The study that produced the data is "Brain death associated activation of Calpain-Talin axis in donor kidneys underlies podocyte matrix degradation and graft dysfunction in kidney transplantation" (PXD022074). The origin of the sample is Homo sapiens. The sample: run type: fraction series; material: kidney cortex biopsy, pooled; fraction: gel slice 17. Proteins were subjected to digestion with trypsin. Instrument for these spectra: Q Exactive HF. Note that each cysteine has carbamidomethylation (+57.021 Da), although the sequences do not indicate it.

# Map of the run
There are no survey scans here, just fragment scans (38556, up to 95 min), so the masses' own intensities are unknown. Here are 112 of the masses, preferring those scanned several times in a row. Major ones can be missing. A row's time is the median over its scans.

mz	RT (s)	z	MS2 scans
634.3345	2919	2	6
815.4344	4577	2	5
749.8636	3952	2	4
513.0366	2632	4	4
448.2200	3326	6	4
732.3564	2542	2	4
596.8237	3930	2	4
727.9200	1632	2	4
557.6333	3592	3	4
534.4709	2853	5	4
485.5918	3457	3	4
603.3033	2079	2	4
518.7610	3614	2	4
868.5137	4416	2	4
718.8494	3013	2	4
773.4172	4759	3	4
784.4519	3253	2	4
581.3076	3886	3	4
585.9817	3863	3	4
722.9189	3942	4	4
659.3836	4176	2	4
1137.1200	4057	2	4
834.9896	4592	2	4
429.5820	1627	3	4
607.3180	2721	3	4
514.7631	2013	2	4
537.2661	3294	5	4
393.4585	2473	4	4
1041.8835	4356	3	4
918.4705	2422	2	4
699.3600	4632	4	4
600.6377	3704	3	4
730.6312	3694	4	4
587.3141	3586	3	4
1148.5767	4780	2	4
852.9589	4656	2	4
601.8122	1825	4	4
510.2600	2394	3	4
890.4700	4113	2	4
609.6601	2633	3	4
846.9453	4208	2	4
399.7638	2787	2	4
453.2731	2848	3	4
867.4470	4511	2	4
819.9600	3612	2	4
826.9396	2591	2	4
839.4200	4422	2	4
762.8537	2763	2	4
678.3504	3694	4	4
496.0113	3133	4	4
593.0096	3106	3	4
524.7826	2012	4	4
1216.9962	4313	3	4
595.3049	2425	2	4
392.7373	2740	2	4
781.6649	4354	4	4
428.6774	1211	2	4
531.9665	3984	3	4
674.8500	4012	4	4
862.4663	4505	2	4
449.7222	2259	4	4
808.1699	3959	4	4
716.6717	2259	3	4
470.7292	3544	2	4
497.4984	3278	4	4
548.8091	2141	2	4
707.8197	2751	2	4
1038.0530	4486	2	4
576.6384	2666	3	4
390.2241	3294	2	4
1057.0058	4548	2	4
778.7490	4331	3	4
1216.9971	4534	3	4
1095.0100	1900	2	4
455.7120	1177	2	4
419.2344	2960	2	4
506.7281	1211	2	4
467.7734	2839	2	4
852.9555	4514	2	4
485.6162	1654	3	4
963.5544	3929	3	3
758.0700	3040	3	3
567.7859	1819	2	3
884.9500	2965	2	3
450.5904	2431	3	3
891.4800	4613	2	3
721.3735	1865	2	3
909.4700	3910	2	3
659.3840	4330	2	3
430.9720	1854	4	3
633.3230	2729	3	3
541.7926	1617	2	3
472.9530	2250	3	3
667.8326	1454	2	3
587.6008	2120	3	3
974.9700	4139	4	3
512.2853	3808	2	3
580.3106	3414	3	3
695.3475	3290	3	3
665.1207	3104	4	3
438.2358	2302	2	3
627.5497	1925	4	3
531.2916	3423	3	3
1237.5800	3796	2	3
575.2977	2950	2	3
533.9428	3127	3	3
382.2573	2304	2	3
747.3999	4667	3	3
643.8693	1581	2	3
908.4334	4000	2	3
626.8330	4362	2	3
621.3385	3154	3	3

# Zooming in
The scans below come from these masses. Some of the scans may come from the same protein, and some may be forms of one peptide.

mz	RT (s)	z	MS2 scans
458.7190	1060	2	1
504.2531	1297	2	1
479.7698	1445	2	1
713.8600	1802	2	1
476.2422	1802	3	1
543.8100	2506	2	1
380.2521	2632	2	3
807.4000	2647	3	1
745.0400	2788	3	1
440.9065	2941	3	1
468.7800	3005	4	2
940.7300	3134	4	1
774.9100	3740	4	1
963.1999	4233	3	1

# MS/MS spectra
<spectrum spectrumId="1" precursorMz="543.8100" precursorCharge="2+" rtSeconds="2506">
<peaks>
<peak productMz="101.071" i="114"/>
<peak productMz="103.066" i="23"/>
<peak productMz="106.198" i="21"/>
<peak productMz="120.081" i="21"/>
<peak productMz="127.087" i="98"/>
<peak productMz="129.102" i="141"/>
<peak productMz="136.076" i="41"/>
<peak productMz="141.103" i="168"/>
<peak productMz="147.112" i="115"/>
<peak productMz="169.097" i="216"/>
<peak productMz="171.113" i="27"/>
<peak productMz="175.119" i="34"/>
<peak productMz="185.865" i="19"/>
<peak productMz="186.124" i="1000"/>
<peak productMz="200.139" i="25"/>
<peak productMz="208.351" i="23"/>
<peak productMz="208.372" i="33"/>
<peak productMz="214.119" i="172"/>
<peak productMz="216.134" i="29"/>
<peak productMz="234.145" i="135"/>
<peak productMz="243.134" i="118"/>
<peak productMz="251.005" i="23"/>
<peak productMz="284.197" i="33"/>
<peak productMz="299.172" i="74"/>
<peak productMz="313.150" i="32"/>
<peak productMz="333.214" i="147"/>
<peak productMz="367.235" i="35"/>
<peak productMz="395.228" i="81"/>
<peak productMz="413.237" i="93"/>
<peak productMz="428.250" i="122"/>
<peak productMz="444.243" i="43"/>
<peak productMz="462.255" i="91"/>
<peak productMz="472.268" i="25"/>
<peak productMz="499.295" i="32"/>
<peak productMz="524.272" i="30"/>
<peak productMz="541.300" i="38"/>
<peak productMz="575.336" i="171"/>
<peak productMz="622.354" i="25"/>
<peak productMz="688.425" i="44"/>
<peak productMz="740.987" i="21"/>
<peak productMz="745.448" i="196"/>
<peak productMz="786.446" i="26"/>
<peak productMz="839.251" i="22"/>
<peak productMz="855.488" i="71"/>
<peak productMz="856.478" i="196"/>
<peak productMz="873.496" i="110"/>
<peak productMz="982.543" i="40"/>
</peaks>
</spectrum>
Best match: NVQGILEVSK
Certainty: secure
From: ATP-dependent (S)-NAD(P)H-hydrate dehydratase (NAXD, Q8IW45)
Peak labels: imm(Q) (101.071) | y1-H2O (129.102) | y1 (147.112) | int GI (171.113) | a2 (186.124) | b2 (214.119) | y2-H2O (216.134) | y2 (234.145) | int LE (243.134) | int GIL (284.197) | int QGI (299.172) | y3 (333.214) | int GILE (413.237) | y8-H2O++ (428.250) | y4-H2O (444.243) | y4 (462.255) | y5 (575.336) | y6 (688.425) | y7 (745.448) | y8-H2O (855.488) | y8-NH3 (856.478) | y8 (873.496)

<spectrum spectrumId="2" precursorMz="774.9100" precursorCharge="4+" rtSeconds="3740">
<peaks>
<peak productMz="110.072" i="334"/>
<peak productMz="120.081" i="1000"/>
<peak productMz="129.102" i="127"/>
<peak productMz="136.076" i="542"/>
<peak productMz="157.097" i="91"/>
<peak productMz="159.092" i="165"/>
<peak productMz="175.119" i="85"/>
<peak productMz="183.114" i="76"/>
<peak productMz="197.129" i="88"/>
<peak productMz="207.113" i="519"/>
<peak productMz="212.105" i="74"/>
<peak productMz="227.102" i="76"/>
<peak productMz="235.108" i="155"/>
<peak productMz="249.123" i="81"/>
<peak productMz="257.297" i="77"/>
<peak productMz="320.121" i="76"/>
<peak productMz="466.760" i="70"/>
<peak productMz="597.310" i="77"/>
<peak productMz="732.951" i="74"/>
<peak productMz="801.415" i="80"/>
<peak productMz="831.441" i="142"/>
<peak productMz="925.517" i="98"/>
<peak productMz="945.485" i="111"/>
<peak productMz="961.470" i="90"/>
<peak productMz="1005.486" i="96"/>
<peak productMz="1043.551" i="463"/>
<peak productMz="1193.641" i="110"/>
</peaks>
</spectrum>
Best match: AYSPELIVHPVLDSPNAVHEVEKWLPR with an M+1 precursor
Certainty: probable
From: ATP-dependent (S)-NAD(P)H-hydrate dehydratase (NAXD, Q8IW45)
Peak labels: imm(H) (110.072) | imm(Y) (136.076) | imm(W) (159.092) | y1 (175.119) | int PV (197.129) | a2 (207.113) | int PN (212.105) | int PE (227.102) | b2 (235.108) | y14++ (831.441) | y24+++ (925.517) | y16++ (945.485) | y18++ (1043.551) | y9 (1193.641)

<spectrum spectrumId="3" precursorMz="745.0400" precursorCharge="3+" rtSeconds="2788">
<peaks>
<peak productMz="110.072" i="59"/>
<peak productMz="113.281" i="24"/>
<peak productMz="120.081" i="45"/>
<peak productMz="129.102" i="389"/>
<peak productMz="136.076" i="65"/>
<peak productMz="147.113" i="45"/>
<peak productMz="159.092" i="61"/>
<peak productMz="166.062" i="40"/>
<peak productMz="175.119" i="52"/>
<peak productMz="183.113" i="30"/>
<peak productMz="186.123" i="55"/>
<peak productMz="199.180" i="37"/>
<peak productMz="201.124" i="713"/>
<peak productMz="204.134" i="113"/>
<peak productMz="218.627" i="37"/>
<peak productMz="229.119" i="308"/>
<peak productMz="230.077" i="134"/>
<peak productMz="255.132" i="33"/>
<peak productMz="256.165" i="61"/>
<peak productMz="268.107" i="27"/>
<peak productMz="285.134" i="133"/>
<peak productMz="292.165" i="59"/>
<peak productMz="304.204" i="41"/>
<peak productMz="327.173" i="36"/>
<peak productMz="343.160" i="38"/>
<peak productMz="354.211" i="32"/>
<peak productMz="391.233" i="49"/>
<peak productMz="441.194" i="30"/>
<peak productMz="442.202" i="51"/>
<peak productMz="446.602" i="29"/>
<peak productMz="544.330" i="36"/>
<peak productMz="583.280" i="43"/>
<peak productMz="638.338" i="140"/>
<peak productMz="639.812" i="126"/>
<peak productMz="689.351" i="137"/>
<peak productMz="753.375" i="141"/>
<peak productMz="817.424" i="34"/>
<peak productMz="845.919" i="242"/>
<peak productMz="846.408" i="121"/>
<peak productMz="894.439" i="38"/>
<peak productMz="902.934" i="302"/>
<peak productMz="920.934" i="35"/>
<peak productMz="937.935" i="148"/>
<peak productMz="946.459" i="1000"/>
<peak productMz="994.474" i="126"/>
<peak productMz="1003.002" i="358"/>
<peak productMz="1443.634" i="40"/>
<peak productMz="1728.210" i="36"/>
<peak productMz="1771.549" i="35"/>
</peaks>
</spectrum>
Best match: DILSNGQQVLVCSQEGSSRR
Certainty: probable
From: ATP-dependent (S)-NAD(P)H-hydrate dehydratase (NAXD, Q8IW45)
Peak labels: y1 (175.119) | a2 (201.124) | b2 (229.119) | y10++ (583.280) | y11++ (639.812) | y12++ (689.351) | y13++ (753.375) | y15++ (845.919) | y16-NH3++ (894.439) | y16++ (902.934) | y17-NH3++ (937.935) | y17++ (946.459) | y18++ (1003.002)

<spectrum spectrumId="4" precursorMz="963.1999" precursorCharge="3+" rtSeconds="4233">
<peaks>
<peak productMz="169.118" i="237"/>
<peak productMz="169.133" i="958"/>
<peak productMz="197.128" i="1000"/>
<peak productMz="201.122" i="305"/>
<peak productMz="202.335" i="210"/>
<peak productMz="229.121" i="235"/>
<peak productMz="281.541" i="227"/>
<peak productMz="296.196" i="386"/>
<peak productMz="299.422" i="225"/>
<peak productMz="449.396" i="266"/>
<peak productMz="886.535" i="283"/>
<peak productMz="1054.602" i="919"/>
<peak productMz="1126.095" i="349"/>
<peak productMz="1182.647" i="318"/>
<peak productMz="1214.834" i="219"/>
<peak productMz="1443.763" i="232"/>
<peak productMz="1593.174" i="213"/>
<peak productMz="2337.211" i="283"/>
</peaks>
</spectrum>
Best match: DIPVVIDADGLWLVAQQPALIHGYRK
Certainty: uncertain
From: ATP-dependent (S)-NAD(P)H-hydrate dehydratase (NAXD, Q8IW45), if the peptide is right
Peak labels: a2 (201.122) | b2 (229.121) | int PVV (296.196) | y7 (886.535) | y9 (1054.602) | y20++ (1126.095) | y21++ (1182.647)

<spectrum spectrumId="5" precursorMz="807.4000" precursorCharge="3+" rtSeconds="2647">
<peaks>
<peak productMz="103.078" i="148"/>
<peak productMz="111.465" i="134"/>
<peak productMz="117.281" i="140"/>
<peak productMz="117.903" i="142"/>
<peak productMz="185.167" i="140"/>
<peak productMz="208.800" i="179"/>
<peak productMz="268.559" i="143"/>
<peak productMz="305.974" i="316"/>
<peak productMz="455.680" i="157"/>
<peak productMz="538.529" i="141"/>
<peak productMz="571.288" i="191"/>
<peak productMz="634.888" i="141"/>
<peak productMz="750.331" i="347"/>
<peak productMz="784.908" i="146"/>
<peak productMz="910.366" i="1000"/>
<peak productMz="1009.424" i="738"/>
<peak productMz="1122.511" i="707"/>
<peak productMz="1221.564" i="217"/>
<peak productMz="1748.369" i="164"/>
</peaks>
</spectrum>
Best match: GERDILSNGQQVLVCSQEGSSR with an M+1 precursor
Certainty: uncertain
Next best: GERDILSN[Deamidated]GQQVLVCSQEGSSR (outside chance)
The 1 Da shift has two readings: isotope or deamidation.
From: ATP-dependent (S)-NAD(P)H-hydrate dehydratase (NAXD, Q8IW45), if the peptide is right
Peak labels (best match): y8++ (455.680) | b5 (571.288) | y7 (750.331) | y8 (910.366) | y9 (1009.424) | y10 (1122.511) | y11 (1221.564)

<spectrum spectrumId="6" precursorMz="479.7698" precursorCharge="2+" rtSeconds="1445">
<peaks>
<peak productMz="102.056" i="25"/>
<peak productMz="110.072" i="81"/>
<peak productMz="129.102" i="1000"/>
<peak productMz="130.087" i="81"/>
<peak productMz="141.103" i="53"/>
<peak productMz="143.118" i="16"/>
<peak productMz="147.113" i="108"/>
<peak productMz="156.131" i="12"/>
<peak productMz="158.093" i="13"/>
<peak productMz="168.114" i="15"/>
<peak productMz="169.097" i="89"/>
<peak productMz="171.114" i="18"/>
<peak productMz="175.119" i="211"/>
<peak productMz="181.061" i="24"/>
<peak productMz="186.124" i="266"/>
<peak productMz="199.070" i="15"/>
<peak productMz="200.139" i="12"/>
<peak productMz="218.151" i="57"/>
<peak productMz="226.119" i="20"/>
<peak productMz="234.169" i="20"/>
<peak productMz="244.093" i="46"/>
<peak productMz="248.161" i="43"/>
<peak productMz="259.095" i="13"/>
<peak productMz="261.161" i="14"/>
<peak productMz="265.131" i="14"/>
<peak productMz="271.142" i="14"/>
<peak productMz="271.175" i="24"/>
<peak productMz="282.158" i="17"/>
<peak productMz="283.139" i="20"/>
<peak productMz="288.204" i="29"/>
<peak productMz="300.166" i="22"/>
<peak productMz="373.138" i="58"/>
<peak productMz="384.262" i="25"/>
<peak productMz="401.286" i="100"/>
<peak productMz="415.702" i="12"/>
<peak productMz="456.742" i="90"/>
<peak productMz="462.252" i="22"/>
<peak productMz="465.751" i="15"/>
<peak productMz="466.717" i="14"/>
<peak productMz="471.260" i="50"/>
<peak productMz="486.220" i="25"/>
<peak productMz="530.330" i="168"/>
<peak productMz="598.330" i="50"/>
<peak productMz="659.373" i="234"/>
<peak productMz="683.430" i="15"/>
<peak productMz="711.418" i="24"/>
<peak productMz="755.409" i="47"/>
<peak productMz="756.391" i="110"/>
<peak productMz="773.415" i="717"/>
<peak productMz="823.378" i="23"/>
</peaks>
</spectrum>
Best match: GKNEELIR
Certainty: secure
From: Lysophospholipase D GDPD3 (GDPD3, Q7L5L3)
Peak labels: imm(E) (102.056) | y1-NH3 (158.093) | b2-H2O (168.114) | b2-NH3 (169.097) | y1 (175.119) | b2 (186.124) | int NE (244.093) | int EE (259.095) | y2-NH3 (271.175) | b3-H2O (282.158) | b3-NH3 (283.139) | y2 (288.204) | b3 (300.166) | int NEE (373.138) | y3-NH3 (384.262) | y3 (401.286) | precursor-NH3++ (471.260) | int NEEL (486.220) | y4 (530.330) | y5 (659.373) | y6-H2O (755.409) | y6-NH3 (756.391) | y6 (773.415)

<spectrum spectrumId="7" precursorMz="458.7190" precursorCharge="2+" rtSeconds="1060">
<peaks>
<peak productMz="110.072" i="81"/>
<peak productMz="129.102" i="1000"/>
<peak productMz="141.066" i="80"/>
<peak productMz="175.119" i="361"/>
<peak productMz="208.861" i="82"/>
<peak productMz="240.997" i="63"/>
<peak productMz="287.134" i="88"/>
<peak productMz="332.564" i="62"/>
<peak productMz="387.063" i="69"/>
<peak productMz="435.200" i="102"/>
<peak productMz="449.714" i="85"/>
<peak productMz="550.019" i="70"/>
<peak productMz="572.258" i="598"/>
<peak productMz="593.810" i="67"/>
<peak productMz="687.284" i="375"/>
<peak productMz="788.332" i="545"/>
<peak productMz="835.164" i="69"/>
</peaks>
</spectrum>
Best match: KTDHMER
Certainty: secure
From: Oxidoreductase NAD-binding domain-containing protein 1 (OXNAD1, Q96HP4)
Peak labels: imm(H) (110.072) | y1 (175.119) | y2-NH3 (287.134) | y3 (435.200) | precursor-H2O++ (449.714) | y4 (572.258) | y5 (687.284) | y6 (788.332)

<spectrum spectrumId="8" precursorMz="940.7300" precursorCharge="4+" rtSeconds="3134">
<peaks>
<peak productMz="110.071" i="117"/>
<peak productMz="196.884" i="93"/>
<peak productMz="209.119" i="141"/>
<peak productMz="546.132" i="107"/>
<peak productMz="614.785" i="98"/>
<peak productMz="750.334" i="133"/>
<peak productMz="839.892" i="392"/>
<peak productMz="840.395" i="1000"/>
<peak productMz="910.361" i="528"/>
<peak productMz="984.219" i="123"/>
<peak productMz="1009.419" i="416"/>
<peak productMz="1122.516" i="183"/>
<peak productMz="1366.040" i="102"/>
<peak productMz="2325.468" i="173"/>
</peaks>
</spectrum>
Best match: LSQALGNVTVVQKGERDILSN[Deamidated]GQQVLVCSQEGSSR with an M+2 precursor
Certainty: uncertain
Next best: LSQALGN[Deamidated]VTVVQKGERDILSNGQQVLVCSQEGSSR with an M+2 precursor (outside chance)
From: ATP-dependent (S)-NAD(P)H-hydrate dehydratase (NAXD, Q8IW45), if the peptide is right
Peak labels (best match): y7 (750.334) | y8 (910.361) | y9 (1009.419) | y10 (1122.516)

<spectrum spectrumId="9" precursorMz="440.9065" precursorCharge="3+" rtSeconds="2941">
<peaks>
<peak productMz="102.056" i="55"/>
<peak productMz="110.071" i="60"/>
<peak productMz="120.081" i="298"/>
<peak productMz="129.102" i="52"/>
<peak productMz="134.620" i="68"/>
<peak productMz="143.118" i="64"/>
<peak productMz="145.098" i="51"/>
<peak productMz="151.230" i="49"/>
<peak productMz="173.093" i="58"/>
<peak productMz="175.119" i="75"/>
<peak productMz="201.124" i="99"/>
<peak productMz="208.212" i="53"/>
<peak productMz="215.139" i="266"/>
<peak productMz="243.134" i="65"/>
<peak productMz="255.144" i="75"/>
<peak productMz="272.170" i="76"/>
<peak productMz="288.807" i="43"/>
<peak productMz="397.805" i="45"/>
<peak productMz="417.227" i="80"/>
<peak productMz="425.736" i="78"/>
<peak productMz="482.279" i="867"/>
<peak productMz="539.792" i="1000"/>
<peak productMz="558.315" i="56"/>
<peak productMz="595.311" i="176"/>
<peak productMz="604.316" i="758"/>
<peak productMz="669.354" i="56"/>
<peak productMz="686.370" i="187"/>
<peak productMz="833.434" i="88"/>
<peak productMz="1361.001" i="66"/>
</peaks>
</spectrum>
Best match: LEDLFQRFPR
Certainty: secure
From: Lysophospholipase D GDPD3 (GDPD3, Q7L5L3)
Peak labels: imm(E) (102.056) | imm(F) (120.081) | y1 (175.119) | a2 (215.139) | b2 (243.134) | y2-NH3 (255.144) | y2 (272.170) | y6-NH3++ (417.227) | y6++ (425.736) | y7++ (482.279) | y8++ (539.792) | y4-NH3 (558.315) | y9-H2O++ (595.311) | y9++ (604.316) | y5-NH3 (686.370) | y6-NH3 (833.434)

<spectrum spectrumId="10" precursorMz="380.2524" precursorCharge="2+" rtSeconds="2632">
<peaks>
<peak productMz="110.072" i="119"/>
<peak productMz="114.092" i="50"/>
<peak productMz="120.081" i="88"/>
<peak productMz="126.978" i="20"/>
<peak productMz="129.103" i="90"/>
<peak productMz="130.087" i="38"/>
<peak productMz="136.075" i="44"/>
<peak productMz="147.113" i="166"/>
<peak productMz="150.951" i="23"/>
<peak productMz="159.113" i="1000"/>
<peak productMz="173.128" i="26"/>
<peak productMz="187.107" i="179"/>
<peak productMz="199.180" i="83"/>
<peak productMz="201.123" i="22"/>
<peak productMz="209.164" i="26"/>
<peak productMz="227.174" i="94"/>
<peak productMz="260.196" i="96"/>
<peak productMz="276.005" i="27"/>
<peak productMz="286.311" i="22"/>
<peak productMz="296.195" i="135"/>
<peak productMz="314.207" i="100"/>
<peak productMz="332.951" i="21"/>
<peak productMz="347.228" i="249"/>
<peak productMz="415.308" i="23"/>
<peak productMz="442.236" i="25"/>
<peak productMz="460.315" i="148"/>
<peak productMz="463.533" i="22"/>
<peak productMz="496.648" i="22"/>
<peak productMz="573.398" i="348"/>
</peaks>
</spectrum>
Best match: SVLISLK
Certainty: probable
From: Clathrin light chain A (CLTA, P09496) (or a close relative)
Peak labels: y1-H2O (129.103) | y1-NH3 (130.087) | y1 (147.113) | a2 (159.113) | int IS-CO (173.128) | b2 (187.107) | int LI-CO (199.180) | int IS (201.123) | int LI (227.174) | y2 (260.196) | int LIS-H2O (296.195) | int LIS (314.207) | y3 (347.228) | y4 (460.315) | y5 (573.398)

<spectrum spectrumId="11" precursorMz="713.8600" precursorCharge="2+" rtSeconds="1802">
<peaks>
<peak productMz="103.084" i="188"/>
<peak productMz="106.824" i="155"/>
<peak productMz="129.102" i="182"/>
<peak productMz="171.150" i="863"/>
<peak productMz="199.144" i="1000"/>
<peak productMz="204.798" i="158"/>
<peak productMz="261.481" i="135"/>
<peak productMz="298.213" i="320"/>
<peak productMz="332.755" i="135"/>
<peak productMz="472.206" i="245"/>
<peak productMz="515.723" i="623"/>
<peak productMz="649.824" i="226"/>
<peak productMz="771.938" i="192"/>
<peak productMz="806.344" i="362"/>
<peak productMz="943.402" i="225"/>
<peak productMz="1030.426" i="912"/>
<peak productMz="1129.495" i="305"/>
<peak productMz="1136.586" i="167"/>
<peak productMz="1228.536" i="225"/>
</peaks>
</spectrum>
Best match: VVVVSHDENLCR
Certainty: probable
From: Lysophospholipase D GDPD3 (GDPD3, Q7L5L3)
Peak labels: a2 (171.150) | b2 (199.144) | b3 (298.213) | y7++ (472.206) | y8++ (515.723) | y6 (806.344) | y7 (943.402) | y8 (1030.426) | y9 (1129.495)

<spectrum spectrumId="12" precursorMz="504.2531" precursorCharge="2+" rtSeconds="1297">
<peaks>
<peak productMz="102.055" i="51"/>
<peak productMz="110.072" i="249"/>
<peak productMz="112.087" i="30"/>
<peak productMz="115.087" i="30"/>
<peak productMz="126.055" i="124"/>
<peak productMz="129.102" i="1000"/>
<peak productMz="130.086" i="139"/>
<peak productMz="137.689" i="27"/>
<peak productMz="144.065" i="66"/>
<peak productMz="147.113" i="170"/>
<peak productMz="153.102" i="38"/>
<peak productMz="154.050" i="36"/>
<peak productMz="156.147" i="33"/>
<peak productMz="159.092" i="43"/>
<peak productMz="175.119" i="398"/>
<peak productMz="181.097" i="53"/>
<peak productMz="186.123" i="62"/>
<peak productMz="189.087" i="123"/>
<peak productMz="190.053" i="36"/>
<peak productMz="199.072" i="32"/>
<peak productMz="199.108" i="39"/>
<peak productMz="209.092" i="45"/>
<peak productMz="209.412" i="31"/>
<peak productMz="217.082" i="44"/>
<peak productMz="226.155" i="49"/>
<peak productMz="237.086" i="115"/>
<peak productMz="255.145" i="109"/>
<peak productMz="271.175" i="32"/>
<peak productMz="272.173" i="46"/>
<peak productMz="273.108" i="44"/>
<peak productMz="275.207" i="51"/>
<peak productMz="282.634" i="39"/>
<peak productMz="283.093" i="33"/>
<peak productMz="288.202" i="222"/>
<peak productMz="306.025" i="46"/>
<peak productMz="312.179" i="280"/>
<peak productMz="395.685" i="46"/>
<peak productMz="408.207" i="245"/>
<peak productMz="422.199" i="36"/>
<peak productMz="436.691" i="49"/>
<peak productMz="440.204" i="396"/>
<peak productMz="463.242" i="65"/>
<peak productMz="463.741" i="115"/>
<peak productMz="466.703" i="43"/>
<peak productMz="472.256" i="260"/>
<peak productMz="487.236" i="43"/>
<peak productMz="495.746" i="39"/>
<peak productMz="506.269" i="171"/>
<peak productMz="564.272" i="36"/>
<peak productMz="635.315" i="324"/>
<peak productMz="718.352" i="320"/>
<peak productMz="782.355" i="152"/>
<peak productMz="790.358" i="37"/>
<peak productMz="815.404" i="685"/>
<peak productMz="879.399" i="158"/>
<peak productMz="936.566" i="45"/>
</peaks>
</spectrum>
Best match: KPM[Oxidation]EYAPR
Certainty: secure
From: Clarin-3 (CLRN3, Q8NCR9)
Peak labels: imm(E) (102.055) | imm(R-NH3) (112.087) | y1 (175.119) | b2 (226.155) | y2-NH3 (255.145) | y2 (272.173) | y7-CH4SO++ (408.207) | y7++ (440.204) | precursor-CH4SO++ (472.256) | precursor-NH3++ (495.746) | y4 (506.269) | y5 (635.315) | y6-CH4SO (718.352) | y6 (782.355) | y7-CH4SO (815.404) | y7 (879.399)

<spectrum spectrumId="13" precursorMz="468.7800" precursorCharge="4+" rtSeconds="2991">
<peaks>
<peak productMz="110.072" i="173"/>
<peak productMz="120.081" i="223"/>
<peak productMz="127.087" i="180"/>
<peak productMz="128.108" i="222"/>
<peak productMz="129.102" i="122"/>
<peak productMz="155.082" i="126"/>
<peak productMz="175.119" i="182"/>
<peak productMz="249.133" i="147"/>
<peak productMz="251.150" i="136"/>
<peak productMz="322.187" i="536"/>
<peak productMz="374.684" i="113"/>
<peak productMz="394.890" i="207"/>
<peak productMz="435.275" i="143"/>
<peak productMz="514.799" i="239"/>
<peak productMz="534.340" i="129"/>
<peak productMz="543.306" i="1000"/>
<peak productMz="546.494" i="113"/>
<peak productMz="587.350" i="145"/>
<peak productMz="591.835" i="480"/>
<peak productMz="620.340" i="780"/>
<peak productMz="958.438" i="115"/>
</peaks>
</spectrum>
Best match: LHALVVGPGLGRDDALLR
Certainty: probable
From: ATP-dependent (S)-NAD(P)H-hydrate dehydratase (NAXD, Q8IW45)
Peak labels: imm(H) (110.072) | int GP-CO (127.087) | int GP (155.082) | y1 (175.119) | b2 (251.150) | b3 (322.187) | y11+++ (394.890) | b4 (435.275) | y9++ (514.799) | b5 (534.340) | y10++ (543.306) | y5 (587.350) | y11++ (591.835) | y12++ (620.340)

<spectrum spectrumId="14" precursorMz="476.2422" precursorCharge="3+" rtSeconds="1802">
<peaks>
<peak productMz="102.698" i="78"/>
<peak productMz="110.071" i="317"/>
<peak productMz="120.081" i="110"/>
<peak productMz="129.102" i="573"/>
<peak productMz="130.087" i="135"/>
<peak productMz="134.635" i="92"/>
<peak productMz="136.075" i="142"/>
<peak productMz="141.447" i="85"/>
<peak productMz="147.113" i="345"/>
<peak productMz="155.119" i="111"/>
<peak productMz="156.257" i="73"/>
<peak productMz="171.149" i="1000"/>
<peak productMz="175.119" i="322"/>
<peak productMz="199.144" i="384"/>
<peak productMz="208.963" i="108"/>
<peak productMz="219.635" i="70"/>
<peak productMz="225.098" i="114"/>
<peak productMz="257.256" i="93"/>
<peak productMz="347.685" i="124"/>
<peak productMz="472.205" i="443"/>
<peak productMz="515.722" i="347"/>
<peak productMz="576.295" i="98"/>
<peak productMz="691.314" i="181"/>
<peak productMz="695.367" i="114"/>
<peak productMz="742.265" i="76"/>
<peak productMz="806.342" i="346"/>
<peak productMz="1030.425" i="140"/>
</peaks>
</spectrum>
The same neutral mass as scan 11, in a different charge state and at about the same time. The peaks in common include scan 11's b2, y6, y7++, y8 and y8++.
Best match: VVVVSHDENLCR
Certainty: secure
From: Lysophospholipase D GDPD3 (GDPD3, Q7L5L3)
Peak labels: imm(H) (110.071) | a2 (171.149) | y1 (175.119) | b2 (199.144) | int SH (225.098) | y7++ (472.205) | y8++ (515.722) | y5 (691.314) | y6 (806.342) | y8 (1030.425)

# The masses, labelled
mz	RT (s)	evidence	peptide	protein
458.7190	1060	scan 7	KTDHMER	OXNAD1
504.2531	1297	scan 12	KPM[Oxidation]EYAPR	CLRN3
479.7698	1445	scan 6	GKNEELIR	GDPD3
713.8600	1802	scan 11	VVVVSHDENLCR	GDPD3
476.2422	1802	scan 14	VVVVSHDENLCR	GDPD3
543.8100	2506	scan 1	NVQGILEVSK	NAXD
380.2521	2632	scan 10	SVLISLK	CLTA (or a close relative)
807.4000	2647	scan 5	GERDILSNGQQVLVCSQEGSSR with an M+1 precursor (only a guess)	NAXD, if the peptide is right
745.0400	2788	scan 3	DILSNGQQVLVCSQEGSSRR	NAXD
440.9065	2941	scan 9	LEDLFQRFPR	GDPD3
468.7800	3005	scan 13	LHALVVGPGLGRDDALLR	NAXD
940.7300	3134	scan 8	LSQALGNVTVVQKGERDILSN[Deamidated]GQQVLVCSQEGSSR with an M+2 precursor (only a guess)	NAXD, if the peptide is right
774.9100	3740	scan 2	AYSPELIVHPVLDSPNAVHEVEKWLPR with an M+1 precursor	NAXD
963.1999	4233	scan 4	DIPVVIDADGLWLVAQQPALIHGYRK (uncertain)	NAXD, if the peptide is right

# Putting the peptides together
- Scans 1, 2, 3 and 13: 4 peptides of ATP-dependent (S)-NAD(P)H-hydrate dehydratase (NAXD, Q8IW45). These scans cover residues 118-172 and 250-269 of its 347 residues. Scans 4, 5 and 8 may belong here too.
- Scans 6, 9, 11 and 14: 3 peptides of Lysophospholipase D GDPD3 (GDPD3, Q7L5L3). These scans cover residues 81-92, 135-144 and 153-160 of its 318 residues.